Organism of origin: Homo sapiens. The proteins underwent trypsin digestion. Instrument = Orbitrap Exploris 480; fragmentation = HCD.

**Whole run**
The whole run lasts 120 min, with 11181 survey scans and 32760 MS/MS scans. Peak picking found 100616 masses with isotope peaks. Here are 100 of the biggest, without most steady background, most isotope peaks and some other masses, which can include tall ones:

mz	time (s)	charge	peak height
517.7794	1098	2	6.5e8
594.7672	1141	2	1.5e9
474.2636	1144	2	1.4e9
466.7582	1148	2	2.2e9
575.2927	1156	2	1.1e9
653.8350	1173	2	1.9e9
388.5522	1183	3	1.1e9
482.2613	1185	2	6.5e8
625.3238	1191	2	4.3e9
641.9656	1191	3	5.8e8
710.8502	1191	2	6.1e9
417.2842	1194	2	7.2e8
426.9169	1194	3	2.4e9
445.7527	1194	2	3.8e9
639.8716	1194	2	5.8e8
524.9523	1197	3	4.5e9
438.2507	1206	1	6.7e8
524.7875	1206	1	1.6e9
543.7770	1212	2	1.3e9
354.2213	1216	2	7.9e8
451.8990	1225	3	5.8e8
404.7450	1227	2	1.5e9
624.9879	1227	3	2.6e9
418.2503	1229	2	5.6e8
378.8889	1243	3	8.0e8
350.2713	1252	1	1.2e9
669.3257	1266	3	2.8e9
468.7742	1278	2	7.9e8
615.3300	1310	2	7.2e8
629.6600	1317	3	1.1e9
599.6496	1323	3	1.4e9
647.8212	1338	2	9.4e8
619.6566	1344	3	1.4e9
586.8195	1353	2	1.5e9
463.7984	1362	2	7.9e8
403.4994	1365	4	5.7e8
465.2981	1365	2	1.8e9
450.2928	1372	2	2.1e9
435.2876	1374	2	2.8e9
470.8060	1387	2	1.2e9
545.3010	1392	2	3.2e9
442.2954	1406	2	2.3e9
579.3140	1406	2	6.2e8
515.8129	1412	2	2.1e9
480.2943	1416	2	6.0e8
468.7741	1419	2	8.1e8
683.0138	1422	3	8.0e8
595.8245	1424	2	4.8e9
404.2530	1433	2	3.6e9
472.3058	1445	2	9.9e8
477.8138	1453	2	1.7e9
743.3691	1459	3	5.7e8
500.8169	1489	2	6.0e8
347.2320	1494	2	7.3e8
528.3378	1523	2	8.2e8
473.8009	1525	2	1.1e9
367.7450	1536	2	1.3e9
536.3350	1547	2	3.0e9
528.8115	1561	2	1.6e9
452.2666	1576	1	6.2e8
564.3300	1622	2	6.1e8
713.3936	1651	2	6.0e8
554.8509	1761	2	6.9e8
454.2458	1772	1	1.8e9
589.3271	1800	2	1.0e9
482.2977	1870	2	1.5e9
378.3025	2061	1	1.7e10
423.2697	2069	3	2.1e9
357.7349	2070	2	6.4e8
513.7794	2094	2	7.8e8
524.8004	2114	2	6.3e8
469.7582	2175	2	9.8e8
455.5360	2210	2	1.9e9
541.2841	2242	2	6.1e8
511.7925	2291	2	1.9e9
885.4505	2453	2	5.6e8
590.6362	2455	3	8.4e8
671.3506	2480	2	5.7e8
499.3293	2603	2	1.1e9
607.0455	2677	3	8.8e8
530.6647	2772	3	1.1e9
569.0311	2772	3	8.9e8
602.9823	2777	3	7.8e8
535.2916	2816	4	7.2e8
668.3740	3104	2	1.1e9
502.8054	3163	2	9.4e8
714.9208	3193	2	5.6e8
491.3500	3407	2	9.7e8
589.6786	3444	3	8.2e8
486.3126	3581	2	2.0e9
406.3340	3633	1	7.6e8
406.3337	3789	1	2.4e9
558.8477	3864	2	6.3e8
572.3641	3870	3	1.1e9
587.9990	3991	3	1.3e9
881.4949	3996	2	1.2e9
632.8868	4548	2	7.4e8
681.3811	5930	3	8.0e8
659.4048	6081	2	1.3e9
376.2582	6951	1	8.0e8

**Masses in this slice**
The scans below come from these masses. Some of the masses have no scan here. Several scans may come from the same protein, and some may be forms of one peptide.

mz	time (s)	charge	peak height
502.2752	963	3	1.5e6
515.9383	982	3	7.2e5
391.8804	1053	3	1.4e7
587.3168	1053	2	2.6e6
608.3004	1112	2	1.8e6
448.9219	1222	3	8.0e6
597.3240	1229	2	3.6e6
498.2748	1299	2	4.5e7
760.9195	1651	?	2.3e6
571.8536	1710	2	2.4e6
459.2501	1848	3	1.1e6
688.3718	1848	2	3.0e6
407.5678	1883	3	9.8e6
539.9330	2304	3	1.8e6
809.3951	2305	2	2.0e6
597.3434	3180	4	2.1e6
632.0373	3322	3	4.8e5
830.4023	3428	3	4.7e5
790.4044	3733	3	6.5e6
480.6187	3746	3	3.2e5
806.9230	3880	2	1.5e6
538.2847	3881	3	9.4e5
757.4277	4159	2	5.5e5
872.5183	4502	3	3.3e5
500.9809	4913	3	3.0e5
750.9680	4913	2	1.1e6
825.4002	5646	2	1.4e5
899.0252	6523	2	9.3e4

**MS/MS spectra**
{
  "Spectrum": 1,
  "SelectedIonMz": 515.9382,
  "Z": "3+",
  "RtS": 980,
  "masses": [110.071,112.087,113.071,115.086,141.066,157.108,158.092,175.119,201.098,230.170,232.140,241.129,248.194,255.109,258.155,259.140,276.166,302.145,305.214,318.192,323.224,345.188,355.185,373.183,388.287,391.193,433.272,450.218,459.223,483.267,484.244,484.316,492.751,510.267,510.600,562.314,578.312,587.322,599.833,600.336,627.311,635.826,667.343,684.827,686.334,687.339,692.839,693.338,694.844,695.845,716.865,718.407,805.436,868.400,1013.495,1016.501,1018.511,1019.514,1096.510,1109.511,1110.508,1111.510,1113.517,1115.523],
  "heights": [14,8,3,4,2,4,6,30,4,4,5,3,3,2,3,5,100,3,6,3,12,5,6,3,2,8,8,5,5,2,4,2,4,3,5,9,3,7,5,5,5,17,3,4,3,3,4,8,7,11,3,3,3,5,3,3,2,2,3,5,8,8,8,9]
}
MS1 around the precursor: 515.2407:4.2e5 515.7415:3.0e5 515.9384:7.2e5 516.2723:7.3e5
Possible peptides:
1) (+304.21)-QEVGSHGRDTR (confident)
What each peak is: immonium H (110.071); immonium R-NH3 (112.087); y1-H2O+ (157.108); y1-NH3+ (158.092); y1+ (175.119); y2-H2O+ (258.155); y2-NH3+ (259.140); y2+ (276.166); cleaved tag (305.214); y3-H2O+ (373.183); y3+ (391.193); b1+ (433.272); y9++ (492.751); precursor-NH3+++ (510.267); precursor-NH3+++ M+1 (510.600); b2+ (562.314); b8++ (578.312); b9-NH3++ (627.311); b9++ (635.826); b4+ (718.407); b5+ (805.436); y8-NH3+ (868.400); y10-NH3+ (1096.510)

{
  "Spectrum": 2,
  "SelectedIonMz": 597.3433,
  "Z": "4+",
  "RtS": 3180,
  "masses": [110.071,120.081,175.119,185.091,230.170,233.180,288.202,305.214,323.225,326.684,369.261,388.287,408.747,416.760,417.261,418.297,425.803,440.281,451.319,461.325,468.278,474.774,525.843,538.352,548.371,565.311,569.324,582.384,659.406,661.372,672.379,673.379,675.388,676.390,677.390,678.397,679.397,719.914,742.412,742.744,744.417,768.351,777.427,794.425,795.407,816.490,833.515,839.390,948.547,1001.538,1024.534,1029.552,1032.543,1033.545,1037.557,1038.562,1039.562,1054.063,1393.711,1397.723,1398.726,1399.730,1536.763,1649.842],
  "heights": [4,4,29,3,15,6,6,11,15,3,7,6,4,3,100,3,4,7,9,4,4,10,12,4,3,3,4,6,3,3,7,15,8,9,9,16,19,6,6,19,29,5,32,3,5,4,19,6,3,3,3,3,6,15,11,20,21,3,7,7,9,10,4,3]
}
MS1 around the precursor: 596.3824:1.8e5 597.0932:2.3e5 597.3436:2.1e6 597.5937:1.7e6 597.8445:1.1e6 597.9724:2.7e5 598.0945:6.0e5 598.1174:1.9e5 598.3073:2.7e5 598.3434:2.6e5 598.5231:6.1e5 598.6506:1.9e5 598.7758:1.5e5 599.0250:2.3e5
Possible peptides:
1) (+304.21)-K(+304.21)IAELC(+57.02)DDPK(+304.21)ER (confident)
What each peak is: y1+ (175.119); cleaved tag (305.214); b1++ (369.261); y4-NH3++ (408.747); y4++ (417.261); b2++ (425.803); b3++ (461.325); y5++ (474.774); b4++ (525.843); b5++ (582.384); int PK(+304.21)E (659.406); b7++ (719.914); b8++ (777.427); y4-NH3+ (816.490); y4+ (833.515); y5+ (948.547); y10+ (1536.763); y11+ (1649.842)

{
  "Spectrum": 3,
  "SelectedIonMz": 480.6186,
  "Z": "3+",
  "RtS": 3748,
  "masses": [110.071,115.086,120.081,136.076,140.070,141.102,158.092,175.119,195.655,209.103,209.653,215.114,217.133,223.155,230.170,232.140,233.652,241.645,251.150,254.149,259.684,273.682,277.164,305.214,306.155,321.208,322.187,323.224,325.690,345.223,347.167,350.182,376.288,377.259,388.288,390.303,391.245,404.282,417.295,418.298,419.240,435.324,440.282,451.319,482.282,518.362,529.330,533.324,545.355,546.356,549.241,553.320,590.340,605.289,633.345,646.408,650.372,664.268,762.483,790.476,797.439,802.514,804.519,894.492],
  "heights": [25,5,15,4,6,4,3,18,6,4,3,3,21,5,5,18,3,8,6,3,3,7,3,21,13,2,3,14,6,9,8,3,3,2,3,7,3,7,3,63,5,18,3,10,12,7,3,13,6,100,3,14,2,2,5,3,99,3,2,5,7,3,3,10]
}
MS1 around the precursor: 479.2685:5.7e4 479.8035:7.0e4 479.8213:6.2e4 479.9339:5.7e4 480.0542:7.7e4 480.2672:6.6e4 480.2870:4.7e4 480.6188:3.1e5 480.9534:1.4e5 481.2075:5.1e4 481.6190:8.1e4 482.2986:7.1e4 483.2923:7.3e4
Possible peptides:
1) (+304.21)-LQPFPAHIGR (confident)
What each peak is: immonium H (110.071); immonium F (120.081); y1-NH3+ (158.092); y1+ (175.119); int AH (209.103); y2-NH3+ (215.114); int HI-CO (223.155); y2+ (232.140); y4++ (241.645); int HI (251.150); y5++ (277.164); cleaved tag (305.214); int PAH (306.155); int AHI (322.187); y6++ (325.690); y3+ (345.223); a1+ (390.303); b1+ (418.298); int PAHI (419.240); y4+ (482.282); a2+ (518.362); b2-NH3+ (529.330); b2+ (546.356); y5+ (553.320); y6-NH3+ (633.345); y6+ (650.372); a4+ (762.483); b4+ (790.476); y7+ (797.439); y8+ (894.492)

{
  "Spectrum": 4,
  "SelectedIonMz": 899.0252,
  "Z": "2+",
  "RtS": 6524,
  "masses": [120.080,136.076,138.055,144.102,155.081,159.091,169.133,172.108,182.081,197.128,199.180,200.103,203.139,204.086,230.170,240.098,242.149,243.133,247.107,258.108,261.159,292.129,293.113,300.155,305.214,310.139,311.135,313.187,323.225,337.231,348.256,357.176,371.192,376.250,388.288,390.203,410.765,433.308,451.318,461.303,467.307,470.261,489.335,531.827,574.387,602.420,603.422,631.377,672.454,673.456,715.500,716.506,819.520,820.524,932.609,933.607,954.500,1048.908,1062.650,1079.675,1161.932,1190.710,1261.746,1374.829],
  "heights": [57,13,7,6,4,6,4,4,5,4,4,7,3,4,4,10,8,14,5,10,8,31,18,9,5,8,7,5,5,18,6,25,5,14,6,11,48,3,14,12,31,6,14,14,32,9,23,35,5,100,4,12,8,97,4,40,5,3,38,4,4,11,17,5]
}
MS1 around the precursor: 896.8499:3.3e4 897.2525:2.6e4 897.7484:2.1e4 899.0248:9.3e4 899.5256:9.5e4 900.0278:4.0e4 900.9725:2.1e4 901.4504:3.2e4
Possible peptides:
1) (+304.21)-GVLVFLEQALIQY (confident)
What each peak is: immonium F (120.080); immonium Y (136.076); int QA-CO (172.108); y1+ (182.081); int QA (200.103); int EQ-H2O (240.098); int IQ (242.149); int LE (243.133); int EQ (258.108); int FL (261.159); y2-H2O+ (292.129); y2-NH3+ (293.113); cleaved tag (305.214); y2+ (310.139); int QAL (313.187); int LEQ (371.192); int FLE (390.203); a2+ (433.308); b2+ (461.303); b3+ (574.387); b4+ (673.456); b5+ (820.524); b6+ (933.607); b7+ (1062.650); b8+ (1190.710); b9+ (1261.746); b10+ (1374.829)

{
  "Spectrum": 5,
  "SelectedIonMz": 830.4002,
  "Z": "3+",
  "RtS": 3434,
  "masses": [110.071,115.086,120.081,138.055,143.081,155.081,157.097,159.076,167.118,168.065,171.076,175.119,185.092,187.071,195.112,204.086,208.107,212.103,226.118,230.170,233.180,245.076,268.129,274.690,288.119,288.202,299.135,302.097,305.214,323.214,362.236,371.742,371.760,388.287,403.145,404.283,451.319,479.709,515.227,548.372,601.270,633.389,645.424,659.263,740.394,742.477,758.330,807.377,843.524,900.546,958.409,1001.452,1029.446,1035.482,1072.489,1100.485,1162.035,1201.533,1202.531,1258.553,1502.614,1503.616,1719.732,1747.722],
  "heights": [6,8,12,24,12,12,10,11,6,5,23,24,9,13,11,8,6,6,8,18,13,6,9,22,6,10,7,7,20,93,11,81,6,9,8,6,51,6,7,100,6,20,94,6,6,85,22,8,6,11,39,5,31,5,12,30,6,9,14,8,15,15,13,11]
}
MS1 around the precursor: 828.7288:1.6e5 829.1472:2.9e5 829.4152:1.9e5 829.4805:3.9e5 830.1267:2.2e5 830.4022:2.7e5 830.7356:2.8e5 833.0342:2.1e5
Possible peptides:
1) (+42.01)-SDEREVAEAATGEDASSPPPK(+304.21) (confident)
What each peak is: int AA-CO (115.086); int AA (143.081); int SP-CO (157.097); int TG (159.076); int PP-CO (167.118); int SP (185.092); int GE (187.071); int PP (195.112); b2+ (245.076); y2++ (274.690); int TGE (288.119); int GED (302.097); cleaved tag (305.214); y3++ (323.214); y4++ (371.742); int TGED (403.145); y1+ (451.319); b8++ (479.709); b9++ (515.227); y2+ (548.372); b11++ (601.270); y3+ (645.424); b5+ (659.263); y4+ (742.477); b6+ (758.330); b8+ (958.409); a9+ (1001.452); b9+ (1029.446); a10+ (1072.489); b10+ (1100.485); b11+ (1201.533); b12+ (1258.553); b14+ (1502.614); b14+ M+1 (1503.616); a17+ (1719.732); b17+ (1747.722)

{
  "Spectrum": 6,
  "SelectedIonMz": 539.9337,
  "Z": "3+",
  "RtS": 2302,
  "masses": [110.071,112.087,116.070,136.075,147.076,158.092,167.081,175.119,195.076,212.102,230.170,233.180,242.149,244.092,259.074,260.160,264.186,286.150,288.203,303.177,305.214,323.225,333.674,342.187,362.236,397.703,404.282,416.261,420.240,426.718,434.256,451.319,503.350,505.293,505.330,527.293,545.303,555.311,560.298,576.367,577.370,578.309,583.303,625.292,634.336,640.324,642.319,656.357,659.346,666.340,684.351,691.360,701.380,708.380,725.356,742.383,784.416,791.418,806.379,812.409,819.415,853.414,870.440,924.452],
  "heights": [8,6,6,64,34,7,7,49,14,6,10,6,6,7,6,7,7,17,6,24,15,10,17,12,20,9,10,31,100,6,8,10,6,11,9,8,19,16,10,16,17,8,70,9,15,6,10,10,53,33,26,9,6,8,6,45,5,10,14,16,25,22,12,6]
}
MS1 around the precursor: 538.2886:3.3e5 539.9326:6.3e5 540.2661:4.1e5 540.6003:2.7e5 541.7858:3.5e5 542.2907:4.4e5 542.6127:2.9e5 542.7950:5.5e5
Possible peptides:
1) (+304.21)-DYTQM(+15.99)NELQR (confident)
What each peak is: immonium R-NH3 (112.087); immonium Y (136.075); y1-NH3+ (158.092); y1+ (175.119); int LQ (242.149); int NE (244.092); y2-NH3+ (286.150); y2+ (303.177); cleaved tag (305.214); y3+ (416.261); b1+ (420.240); y4-H2O+ (527.293); y4+ (545.303); a2+ (555.311); b2+ (583.303); y5-NH3+ (642.319); a3+ (656.357); y5+ (659.346); b3-H2O+ (666.340); b3+ (684.351); y6-CH4SO+ (742.383); a4+ (784.416); y6+ (806.379); b4+ (812.409); y7-CH4SO+ (870.440)

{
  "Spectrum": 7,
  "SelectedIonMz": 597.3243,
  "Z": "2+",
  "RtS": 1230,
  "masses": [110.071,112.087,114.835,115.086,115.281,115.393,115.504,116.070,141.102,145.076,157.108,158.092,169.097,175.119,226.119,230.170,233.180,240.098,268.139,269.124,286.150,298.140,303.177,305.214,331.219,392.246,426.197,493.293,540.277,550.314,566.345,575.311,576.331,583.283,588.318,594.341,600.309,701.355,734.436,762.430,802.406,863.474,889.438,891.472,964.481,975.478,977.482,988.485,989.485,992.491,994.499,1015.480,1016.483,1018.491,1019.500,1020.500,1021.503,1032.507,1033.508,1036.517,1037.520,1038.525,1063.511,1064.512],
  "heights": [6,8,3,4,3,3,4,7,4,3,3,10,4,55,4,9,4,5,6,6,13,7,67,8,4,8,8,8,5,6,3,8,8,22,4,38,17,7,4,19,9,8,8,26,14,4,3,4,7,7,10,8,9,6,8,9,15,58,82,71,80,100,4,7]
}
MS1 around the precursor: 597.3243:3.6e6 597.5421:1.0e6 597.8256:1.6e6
Possible peptides:
1) (+304.21)-STTPAEQR (confident)
What each peak is: immonium R-NH3 (112.087); y1-H2O+ (157.108); y1-NH3+ (158.092); y1+ (175.119); y2-NH3+ (286.150); int PAE (298.140); y2+ (303.177); cleaved tag (305.214); b1+ (392.246); int PAEQ (426.197); b2+ (493.293); a3+ (566.345); b3-H2O+ (576.331); y5-NH3+ (583.283); precursor-H2O++ (588.318); b3+ (594.341); y5+ (600.309); y6+ (701.355); a5+ (734.436); b5+ (762.430); y7+ (802.406); a6+ (863.474); b6+ (891.472)

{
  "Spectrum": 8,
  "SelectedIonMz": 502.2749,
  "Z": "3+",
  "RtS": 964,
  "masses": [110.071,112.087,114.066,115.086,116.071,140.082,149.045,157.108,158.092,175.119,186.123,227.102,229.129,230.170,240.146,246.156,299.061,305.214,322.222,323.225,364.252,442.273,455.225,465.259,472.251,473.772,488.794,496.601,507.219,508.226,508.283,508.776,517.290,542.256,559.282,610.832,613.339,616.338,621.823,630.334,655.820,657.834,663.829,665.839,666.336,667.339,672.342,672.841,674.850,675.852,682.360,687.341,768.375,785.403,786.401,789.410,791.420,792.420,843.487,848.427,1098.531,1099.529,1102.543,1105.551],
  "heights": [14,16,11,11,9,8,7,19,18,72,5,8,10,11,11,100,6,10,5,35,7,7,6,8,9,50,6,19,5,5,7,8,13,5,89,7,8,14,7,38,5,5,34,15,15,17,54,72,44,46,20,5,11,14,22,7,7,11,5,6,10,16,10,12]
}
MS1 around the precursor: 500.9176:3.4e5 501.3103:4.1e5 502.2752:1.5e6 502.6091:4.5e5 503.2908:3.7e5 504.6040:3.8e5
Possible peptides:
1) RQGK(+304.21)GDSPEAR (confident)
What each peak is: immonium R-NH3 (112.087); y1-H2O+ (157.108); y1-NH3+ (158.092); y1+ (175.119); int PE (227.102); y2-NH3+ (229.129); y2+ (246.156); cleaved tag (305.214); y4-NH3+ (455.225); b6-NH3++ (465.259); y4+ (472.251); b6++ (473.772); precursor-NH3+++ (496.601); b7-H2O++ (508.283); b7-NH3++ (508.776); b7++ (517.290); y5-NH3+ (542.256); y5+ (559.282); y9++ (610.832); b9-NH3++ (621.823); b9++ (630.334)

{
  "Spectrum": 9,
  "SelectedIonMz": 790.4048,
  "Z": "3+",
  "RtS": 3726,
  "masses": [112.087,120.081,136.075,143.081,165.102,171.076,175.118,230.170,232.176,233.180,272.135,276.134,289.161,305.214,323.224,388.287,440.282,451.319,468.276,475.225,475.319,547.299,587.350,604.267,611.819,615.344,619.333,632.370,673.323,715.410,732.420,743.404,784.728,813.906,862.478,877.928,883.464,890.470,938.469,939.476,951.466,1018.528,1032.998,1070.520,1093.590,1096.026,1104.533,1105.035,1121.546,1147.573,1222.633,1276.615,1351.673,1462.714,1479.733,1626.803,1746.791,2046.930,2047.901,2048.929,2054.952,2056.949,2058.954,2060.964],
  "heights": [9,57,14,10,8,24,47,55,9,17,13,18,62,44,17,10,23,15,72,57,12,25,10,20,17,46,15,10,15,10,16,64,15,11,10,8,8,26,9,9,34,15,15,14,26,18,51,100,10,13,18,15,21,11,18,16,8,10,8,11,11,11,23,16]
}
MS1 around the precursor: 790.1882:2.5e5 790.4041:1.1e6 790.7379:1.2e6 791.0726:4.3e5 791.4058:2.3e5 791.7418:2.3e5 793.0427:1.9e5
Possible peptides:
1) (+304.21)-YFQFQEEGK(+304.21)EGENR (confident)
What each peak is: immonium R-NH3 (112.087); immonium F (120.081); immonium Y (136.075); y1+ (175.118); y2-NH3+ (272.135); int FQ (276.134); y2+ (289.161); cleaved tag (305.214); a1+ (440.282); b1+ (468.276); y4+ (475.225); y7++ (547.299); a2+ (587.350); y5+ (604.267); y8++ (611.819); b2+ (615.344); a3+ (715.410); b3+ (743.404); precursor-NH3+++ (784.728); y11++ (813.906); a4+ (862.478); y12++ (877.928); b9++ (883.464); b4+ (890.470); b10-NH3++ (939.476); y13++ (951.466); b5+ (1018.528); y7+ (1093.590); b6+ (1147.573); y8+ (1222.633); b7+ (1276.615); y9+ (1351.673); y10-NH3+ (1462.714); y10+ (1479.733); y11+ (1626.803)

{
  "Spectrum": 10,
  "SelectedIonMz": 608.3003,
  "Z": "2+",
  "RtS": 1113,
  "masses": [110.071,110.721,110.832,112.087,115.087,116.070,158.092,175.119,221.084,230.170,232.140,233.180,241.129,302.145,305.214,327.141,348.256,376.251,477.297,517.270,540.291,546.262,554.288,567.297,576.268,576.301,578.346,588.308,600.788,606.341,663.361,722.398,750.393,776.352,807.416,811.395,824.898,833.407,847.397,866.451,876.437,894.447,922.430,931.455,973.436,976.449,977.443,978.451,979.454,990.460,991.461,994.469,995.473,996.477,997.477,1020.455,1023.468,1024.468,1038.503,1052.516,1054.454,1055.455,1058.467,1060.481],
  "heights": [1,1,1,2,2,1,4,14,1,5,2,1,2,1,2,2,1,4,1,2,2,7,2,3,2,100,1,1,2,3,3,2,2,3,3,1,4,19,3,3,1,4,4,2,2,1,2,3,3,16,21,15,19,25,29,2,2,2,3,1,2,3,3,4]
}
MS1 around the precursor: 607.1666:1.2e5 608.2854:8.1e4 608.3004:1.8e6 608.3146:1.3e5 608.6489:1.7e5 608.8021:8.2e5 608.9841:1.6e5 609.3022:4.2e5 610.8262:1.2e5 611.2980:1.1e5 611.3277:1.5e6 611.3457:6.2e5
Possible peptides:
1) (+304.21)-ATEGSGSM(+15.99)R (fairly confident)
What each peak is: immonium R-NH3 (112.087); y1-NH3+ (158.092); y1+ (175.119); cleaved tag (305.214); a1+ (348.256); b1+ (376.251); b2+ (477.297); y6-CH4SO+ (546.262); precursor-CH4SO++ (576.301); a3+ (578.346); b3+ (606.341); b4+ (663.361); a5+ (722.398); b5+ (750.393); y8-CH4SO+ (776.352); b6+ (807.416); a7+ (866.451); b7-H2O+ (876.437); b7+ (894.447); b8-H2O+ (1023.468); b8-H2O+ M+1 (1024.468)

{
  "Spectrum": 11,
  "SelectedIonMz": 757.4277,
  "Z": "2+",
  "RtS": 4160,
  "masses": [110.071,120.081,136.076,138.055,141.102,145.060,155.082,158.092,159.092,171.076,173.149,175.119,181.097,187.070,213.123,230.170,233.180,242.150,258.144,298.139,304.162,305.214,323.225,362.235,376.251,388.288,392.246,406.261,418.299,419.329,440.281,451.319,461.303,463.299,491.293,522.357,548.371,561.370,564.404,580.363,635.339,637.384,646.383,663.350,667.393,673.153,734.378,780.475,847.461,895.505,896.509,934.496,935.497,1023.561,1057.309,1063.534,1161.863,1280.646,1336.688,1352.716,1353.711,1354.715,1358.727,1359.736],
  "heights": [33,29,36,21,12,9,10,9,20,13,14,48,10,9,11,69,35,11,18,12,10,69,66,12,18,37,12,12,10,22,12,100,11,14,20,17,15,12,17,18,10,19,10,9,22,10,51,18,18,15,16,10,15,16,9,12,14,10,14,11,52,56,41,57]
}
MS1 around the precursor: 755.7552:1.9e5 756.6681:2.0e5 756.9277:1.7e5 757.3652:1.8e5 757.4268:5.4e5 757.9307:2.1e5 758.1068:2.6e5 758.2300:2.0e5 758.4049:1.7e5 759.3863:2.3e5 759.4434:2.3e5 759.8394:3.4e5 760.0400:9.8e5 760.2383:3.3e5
Possible peptides:
1) (+304.21)-WQDLSEK(+304.21) (confident)
What each peak is: immonium W (159.092); cleaved tag (305.214); y1+ (451.319); a1+ (463.299); b1+ (491.293); y2+ (580.363); y3+ (667.393); b3+ (734.378); y4+ (780.475); b4+ (847.461); y5+ (895.505); y5+ M+1 (896.509); b5+ (934.496); y6+ (1023.561); b6+ (1063.534)

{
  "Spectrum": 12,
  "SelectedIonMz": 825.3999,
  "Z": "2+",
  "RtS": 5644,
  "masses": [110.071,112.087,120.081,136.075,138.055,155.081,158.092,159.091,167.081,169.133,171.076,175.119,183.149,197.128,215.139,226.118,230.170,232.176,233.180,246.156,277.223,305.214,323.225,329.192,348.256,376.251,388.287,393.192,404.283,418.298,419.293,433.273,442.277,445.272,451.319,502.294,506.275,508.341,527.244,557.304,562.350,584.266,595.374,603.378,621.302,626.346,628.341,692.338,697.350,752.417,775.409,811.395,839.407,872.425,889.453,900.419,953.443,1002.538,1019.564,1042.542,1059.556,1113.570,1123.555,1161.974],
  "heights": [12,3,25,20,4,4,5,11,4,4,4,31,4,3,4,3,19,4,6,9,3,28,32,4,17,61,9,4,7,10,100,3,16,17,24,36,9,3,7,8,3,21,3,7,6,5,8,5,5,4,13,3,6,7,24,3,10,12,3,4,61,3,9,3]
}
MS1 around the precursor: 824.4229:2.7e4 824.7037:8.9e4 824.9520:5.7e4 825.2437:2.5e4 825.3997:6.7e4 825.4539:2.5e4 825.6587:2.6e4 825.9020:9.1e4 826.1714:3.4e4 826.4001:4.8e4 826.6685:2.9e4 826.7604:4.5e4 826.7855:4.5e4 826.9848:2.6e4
Possible peptides:
1) (+304.21)-AC(+47.98)GLNFADLM(+15.99)AR (fairly confident)
What each peak is: immonium R-NH3 (112.087); immonium F (120.081); y1-NH3+ (158.092); y1+ (175.119); y2+ (246.156); cleaved tag (305.214); y3-CH4SO+ (329.192); a1+ (348.256); b1+ (376.251); y3+ (393.192); y4-CH4SO+ (442.277); y4+ (506.275); b2+ (527.244); y5-CH4SO+ (557.304); b3+ (584.266); y5+ (621.302); y6-CH4SO+ (628.341); y6+ (692.338); b4+ (697.350); y7-CH4SO+ (775.409); b5+ (811.395); y7+ (839.407); y8-CH4SO+ (889.453); y8+ (953.443); y9-CH4SO+ (1002.538); y10-CH4SO+ (1059.556); y10+ (1123.555)

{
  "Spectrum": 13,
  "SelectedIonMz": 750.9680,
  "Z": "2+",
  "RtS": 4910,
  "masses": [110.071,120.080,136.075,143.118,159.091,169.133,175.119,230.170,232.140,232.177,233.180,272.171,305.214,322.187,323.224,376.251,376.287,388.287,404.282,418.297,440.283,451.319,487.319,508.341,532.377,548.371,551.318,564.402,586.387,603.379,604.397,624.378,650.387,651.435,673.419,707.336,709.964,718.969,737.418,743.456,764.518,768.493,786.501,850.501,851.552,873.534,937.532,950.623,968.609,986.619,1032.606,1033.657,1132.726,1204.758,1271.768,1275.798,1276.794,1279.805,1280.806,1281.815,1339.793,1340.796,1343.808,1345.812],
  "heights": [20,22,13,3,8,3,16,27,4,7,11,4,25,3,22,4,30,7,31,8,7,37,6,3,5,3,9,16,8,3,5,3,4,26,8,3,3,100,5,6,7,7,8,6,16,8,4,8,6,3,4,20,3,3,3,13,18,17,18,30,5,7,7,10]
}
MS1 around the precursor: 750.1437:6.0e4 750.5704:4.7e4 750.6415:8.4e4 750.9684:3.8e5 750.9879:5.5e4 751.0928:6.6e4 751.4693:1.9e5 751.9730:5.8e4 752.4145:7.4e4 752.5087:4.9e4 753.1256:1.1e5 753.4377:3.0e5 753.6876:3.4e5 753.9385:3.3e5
Possible peptides:
1) (+304.21)-VM(+15.99)VSISLK(+304.21) (confident)
What each peak is: cleaved tag (305.214); a1+ (376.287); b1+ (404.282); y1+ (451.319); b2-CH4SO+ (487.319); b2+ (551.318); y2+ (564.402); b3-CH4SO+ (586.387); b3+ (650.387); y3+ (651.435); b4-CH4SO+ (673.419); precursor-CH4SO++ (718.969); b4+ (737.418); y4+ (764.518); b5-CH4SO+ (786.501); b5+ (850.501); y5+ (851.552); b6-CH4SO+ (873.534); b6+ (937.532); y6+ (950.623); b7-CH4SO+ (986.619); b7-H2O+ (1032.606); y7-CH4SO+ (1033.657)

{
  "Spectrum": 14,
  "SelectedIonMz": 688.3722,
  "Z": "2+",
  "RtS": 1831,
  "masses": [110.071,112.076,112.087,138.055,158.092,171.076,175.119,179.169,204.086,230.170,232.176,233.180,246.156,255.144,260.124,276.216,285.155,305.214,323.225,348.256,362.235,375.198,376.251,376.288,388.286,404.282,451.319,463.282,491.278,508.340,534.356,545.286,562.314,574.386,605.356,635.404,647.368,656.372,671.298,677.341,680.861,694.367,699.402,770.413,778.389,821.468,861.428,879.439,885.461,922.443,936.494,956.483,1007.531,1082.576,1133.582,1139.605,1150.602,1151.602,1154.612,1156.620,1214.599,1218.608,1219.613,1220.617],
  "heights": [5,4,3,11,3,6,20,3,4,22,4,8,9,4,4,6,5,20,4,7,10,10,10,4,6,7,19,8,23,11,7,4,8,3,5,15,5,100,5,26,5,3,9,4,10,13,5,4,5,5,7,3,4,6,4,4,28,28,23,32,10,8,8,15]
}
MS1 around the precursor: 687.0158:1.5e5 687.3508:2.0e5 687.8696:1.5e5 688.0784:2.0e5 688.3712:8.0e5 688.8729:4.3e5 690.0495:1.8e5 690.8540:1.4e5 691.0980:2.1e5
Possible peptides:
1) (+304.21)-ADADTM(+15.99)K(+304.21) (confident)
What each peak is: cleaved tag (305.214); a1+ (348.256); b1+ (376.251); y1+ (451.319); a2+ (463.282); b2+ (491.278); y2-CH4SO+ (534.356); b3+ (562.314); y3-CH4SO+ (635.404); precursor-CH4SO++ (656.372); b4+ (677.341); y3+ (699.402); b5+ (778.389); y5-CH4SO+ (821.468); b6-CH4SO+ (861.428); y5+ (885.461); y6-CH4SO+ (936.494)

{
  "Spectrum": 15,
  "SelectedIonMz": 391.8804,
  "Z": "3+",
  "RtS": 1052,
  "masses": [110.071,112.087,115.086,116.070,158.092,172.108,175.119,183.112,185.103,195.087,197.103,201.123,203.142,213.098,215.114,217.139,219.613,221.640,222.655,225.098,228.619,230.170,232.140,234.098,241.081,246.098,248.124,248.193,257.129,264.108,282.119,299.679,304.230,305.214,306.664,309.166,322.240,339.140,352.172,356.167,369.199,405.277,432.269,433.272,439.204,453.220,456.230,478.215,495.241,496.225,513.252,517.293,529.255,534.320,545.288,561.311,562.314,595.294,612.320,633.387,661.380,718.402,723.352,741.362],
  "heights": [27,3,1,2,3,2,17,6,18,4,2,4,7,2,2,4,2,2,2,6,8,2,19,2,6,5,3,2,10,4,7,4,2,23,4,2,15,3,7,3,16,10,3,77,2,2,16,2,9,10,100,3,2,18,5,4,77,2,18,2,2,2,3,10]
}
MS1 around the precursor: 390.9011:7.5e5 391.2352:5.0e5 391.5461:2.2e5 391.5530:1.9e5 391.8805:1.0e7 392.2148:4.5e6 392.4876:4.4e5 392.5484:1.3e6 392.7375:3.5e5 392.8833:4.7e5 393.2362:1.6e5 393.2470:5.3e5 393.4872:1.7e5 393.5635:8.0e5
Compared with scan 1, the neutral mass is about 372.17 Da lighter. Shared peaks include scan 1's b1+, b2+, b4+ and y1+. Shifted by that mass, divided by the ion's charge: that scan's y9++ to 306.664 (y6++ here).
Possible peptides:
1) (+304.21)-QEVGSHGR (confident)
What each peak is: immonium H (110.071); immonium R-NH3 (112.087); y1-NH3+ (158.092); y1+ (175.119); y3++ (185.103); int HG (195.087); int SH-CO (197.103); y2-NH3+ (215.114); y4-H2O++ (219.613); int SH (225.098); y4++ (228.619); y2+ (232.140); y5-H2O++ (248.124); y5++ (257.129); int GSH-H2O (264.108); int GSH (282.119); cleaved tag (305.214); y6++ (306.664); int GSHG (339.140); y3-NH3+ (352.172); y3+ (369.199); a1+ (405.277); b1+ (433.272); y4-NH3+ (439.204); y4+ (456.230); y5-H2O+ (495.241); y5-NH3+ (496.225); y5+ (513.252); a2+ (534.320); b2-NH3+ (545.288); b2+ (562.314); y6-NH3+ (595.294); y6+ (612.320); a3+ (633.387); b3+ (661.380); b4+ (718.402); y7-H2O+ (723.352); y7+ (741.362)

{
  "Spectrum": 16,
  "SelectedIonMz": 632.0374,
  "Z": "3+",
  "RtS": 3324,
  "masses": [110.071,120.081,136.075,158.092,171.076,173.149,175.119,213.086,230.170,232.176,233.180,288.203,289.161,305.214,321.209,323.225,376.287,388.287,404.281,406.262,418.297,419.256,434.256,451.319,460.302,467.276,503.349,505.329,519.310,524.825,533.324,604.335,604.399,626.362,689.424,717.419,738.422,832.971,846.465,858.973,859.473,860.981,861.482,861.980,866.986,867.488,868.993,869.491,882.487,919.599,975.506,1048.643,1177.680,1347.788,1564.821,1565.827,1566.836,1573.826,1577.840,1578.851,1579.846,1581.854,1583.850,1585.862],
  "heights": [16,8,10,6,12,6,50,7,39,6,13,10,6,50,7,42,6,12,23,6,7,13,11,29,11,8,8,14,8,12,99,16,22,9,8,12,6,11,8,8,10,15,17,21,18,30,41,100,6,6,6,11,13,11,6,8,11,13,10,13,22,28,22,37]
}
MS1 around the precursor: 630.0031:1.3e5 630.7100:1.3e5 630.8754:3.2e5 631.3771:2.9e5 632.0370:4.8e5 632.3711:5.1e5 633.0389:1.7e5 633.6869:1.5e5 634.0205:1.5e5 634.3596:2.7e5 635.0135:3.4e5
Possible peptides: unknown

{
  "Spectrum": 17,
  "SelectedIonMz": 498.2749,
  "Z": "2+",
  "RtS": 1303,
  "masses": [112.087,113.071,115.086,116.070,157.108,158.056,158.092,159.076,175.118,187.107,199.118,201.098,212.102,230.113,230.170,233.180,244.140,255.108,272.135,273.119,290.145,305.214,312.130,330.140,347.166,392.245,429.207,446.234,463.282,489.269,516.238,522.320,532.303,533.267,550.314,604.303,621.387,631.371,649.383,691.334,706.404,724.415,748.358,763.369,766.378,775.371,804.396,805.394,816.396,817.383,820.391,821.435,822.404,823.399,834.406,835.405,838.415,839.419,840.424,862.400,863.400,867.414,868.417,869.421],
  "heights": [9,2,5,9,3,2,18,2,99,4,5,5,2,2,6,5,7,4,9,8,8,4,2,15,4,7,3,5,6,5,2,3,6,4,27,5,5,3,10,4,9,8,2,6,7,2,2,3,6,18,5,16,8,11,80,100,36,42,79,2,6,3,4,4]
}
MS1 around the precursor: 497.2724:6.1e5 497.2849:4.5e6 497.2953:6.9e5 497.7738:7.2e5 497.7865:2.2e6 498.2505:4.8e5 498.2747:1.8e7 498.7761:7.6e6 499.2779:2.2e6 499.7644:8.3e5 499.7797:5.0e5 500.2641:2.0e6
Possible peptides:
1) (+304.21)-SASVGDR (confident)
What each peak is: immonium R-NH3 (112.087); y1-H2O+ (157.108); y1-NH3+ (158.092); y1+ (175.118); y2-H2O+ (272.135); y2-NH3+ (273.119); y2+ (290.145); cleaved tag (305.214); y3-NH3+ (330.140); y3+ (347.166); b1+ (392.245); y4-NH3+ (429.207); y4+ (446.234); b2+ (463.282); precursor-H2O++ (489.269); y5-NH3+ (516.238); a3+ (522.320); b3-H2O+ (532.303); y5+ (533.267); b3+ (550.314); y6+ (604.303); a4+ (621.387); b4-H2O+ (631.371); b4+ (649.383); b5+ (706.404); b6+ (821.435)

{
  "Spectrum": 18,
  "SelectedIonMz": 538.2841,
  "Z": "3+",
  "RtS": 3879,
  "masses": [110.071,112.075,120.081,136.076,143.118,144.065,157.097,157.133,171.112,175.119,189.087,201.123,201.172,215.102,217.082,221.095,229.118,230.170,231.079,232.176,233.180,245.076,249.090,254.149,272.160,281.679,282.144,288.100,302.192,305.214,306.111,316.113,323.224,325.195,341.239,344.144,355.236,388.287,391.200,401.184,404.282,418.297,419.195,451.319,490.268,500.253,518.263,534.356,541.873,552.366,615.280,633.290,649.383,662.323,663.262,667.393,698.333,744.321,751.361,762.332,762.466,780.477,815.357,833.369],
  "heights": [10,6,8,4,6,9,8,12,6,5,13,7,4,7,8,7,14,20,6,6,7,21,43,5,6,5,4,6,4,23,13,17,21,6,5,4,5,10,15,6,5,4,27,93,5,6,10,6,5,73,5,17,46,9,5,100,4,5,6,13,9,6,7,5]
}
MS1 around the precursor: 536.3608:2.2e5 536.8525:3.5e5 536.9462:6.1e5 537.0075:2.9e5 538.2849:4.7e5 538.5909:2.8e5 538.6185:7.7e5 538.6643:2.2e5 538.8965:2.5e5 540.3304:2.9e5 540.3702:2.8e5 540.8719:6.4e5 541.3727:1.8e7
Possible peptides:
1) M(+15.99)TGLVDEAIDTK(+304.21) (confident)
What each peak is: int GL-CO (143.118); int GL (171.112); int DT-CO (189.087); int ID-CO (201.123); int VD (215.102); int DT (217.082); a2+ (221.095); int ID (229.118); b2-H2O+ (231.079); int DE (245.076); b2+ (249.090); int TGL-H2O (254.149); int TGL (272.160); b3-H2O+ (288.100); cleaved tag (305.214); b3+ (306.111); int DEA (316.113); y3-H2O++ (325.195); int VDE (344.144); a4+ (391.200); b4-H2O+ (401.184); b4+ (419.195); y1+ (451.319); a5+ (490.268); b5-H2O+ (500.253); b5+ (518.263); y2-H2O+ (534.356); y2+ (552.366); b6-H2O+ (615.280); b6+ (633.290); y3-H2O+ (649.383); y3+ (667.393); b7-CH4SO+ (698.333); b7-H2O+ (744.321); b7+ (762.332); y4-H2O+ (762.466); y4+ (780.477); b8-H2O+ (815.357); b8+ (833.369)

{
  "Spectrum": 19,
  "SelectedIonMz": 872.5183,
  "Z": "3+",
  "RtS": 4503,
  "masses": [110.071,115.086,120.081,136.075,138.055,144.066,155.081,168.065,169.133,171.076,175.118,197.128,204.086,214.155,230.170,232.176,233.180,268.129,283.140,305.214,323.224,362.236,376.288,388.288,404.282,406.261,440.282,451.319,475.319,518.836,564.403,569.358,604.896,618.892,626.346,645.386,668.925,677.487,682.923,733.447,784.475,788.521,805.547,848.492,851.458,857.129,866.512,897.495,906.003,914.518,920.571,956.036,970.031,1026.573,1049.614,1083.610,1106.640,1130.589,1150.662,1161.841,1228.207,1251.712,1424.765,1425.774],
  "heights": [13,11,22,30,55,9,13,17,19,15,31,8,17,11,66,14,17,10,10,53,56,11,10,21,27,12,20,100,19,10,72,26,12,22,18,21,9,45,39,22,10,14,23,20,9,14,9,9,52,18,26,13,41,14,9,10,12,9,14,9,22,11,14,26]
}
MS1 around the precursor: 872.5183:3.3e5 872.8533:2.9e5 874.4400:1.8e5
Possible peptides:
1) (+304.21)-VGK(+304.21)E(+14.02)TVQTTEDQILK(+304.21) (leaning)
What each peak is: cleaved tag (305.214); a1+ (376.288); b1+ (404.282); y1+ (451.319); b4++ (518.836); y2+ (564.403); b5++ (569.358); b6++ (618.892); y3+ (677.487); b7++ (682.923); b8++ (733.447); y4-NH3+ (788.521); y4+ (805.547); b10++ (848.492); precursor-H2O+++ (866.512); b11-NH3++ (897.495); b11++ (906.003); y5+ (920.571); b12++ (970.031); b13++ (1026.573); y6+ (1049.614); y14++ (1106.640); y7+ (1150.662); y8+ (1251.712)

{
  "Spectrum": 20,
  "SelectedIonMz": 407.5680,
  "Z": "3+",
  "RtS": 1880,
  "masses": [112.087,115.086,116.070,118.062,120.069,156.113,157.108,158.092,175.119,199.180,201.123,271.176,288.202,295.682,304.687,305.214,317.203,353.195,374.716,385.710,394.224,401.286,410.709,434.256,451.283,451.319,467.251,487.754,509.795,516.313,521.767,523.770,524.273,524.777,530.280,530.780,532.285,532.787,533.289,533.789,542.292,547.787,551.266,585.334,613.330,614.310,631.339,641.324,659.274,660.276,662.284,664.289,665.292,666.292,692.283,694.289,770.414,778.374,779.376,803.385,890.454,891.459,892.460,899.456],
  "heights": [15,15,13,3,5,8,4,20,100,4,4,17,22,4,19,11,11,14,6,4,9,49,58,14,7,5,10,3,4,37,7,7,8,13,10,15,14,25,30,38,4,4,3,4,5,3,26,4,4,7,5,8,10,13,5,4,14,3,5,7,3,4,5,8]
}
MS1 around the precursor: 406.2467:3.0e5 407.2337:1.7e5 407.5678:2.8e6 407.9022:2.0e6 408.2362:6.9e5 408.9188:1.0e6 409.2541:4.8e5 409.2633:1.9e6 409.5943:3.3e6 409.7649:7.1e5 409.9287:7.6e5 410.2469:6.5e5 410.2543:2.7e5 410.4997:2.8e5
Possible peptides:
1) (+304.21)-ERDDILR (confident)
What each peak is: immonium R-NH3 (112.087); y1-H2O+ (157.108); y1-NH3+ (158.092); y1+ (175.119); y2-NH3+ (271.176); y2+ (288.202); b2++ (295.682); cleaved tag (305.214); b3++ (353.195); y6-NH3++ (385.710); y6++ (394.224); y3+ (401.286); b4++ (410.709); b1+ (434.256); b5++ (467.251); y4+ (516.313); y5-H2O+ (613.330); y5-NH3+ (614.310); y5+ (631.339); y6-NH3+ (770.414); b4-NH3+ (803.385)

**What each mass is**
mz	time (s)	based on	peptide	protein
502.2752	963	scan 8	RQGK(+304.21)GDSPEAR	VCL
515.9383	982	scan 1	(+304.21)-QEVGSHGRDTR	SARS1
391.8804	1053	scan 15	(+304.21)-QEVGSHGR	SARS1
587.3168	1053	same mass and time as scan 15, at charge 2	(+304.21)-QEVGSHGR	SARS1
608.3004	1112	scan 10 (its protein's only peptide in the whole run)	(+304.21)-ATEGSGSM(+15.99)R	UFL1 (rests on one peptide)
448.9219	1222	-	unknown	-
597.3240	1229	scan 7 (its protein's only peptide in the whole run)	(+304.21)-STTPAEQR	CD46 (or a close relative) (rests on one peptide)
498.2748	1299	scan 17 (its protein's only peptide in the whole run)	(+304.21)-SASVGDR	Immunoglobulin kappa light chain (P0DOX7) (or a close relative) (rests on one peptide)
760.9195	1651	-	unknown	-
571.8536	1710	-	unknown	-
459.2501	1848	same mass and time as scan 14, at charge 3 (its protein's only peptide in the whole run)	(+304.21)-ADADTM(+15.99)K(+304.21)	MMP14 (rests on one peptide)
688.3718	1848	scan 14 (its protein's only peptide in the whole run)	(+304.21)-ADADTM(+15.99)K(+304.21)	MMP14 (rests on one peptide)
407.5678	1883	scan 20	(+304.21)-ERDDILR	VCL
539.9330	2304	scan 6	(+304.21)-DYTQM(+15.99)NELQR	GPX1
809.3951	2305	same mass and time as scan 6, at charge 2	(+304.21)-DYTQM(+15.99)NELQR	GPX1
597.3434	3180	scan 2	(+304.21)-K(+304.21)IAELC(+57.02)DDPK(+304.21)ER	VCL
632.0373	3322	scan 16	unknown	-
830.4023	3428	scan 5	(+42.01)-SDEREVAEAATGEDASSPPPK(+304.21)	VAT1
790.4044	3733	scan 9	(+304.21)-YFQFQEEGK(+304.21)EGENR	ARPC2
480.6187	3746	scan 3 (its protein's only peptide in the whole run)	(+304.21)-LQPFPAHIGR	GIT2 (rests on one peptide)
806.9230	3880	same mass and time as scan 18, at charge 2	M(+15.99)TGLVDEAIDTK(+304.21)	VCL
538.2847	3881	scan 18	M(+15.99)TGLVDEAIDTK(+304.21)	VCL
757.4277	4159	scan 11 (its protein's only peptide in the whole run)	(+304.21)-WQDLSEK(+304.21)	NCF1B (or a close relative) (rests on one peptide)
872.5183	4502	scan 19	(+304.21)-VGK(+304.21)E(+14.02)TVQTTEDQILK(+304.21) (uncertain)	VCL, if the peptide is right
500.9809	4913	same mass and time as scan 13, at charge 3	(+304.21)-VM(+15.99)VSISLK(+304.21)	ARPC2
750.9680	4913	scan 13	(+304.21)-VM(+15.99)VSISLK(+304.21)	ARPC2
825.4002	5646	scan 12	(+304.21)-AC(+47.98)GLNFADLM(+15.99)AR	VAT1
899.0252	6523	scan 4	(+304.21)-GVLVFLEQALIQY	SARS1

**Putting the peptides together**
- Scans 1, 4 and 15: 3 peptides of Serine--tRNA ligase, cytoplasmic (SARS1, P49591). These scans cover residues 198-210 and 303-313 of its 514 residues.
- Scans 2, 8, 18 and 20: 4 peptides of Vinculin (VCL, P18206). These scans cover residues 417-433, 450-460 and 709-720 of its 1134 residues. Scan 19 may belong here too.
- Scans 5 and 12: 2 peptides of Synaptic vesicle membrane protein VAT-1 homolog (VAT1, Q99536). These scans cover residues 2-22 and 85-96 of its 393 residues.
- Scans 9 and 13: 2 peptides of Actin-related protein 2/3 complex subunit 2 (ARPC2, O15144). These scans cover residues 55-62 and 128-141 of its 300 residues.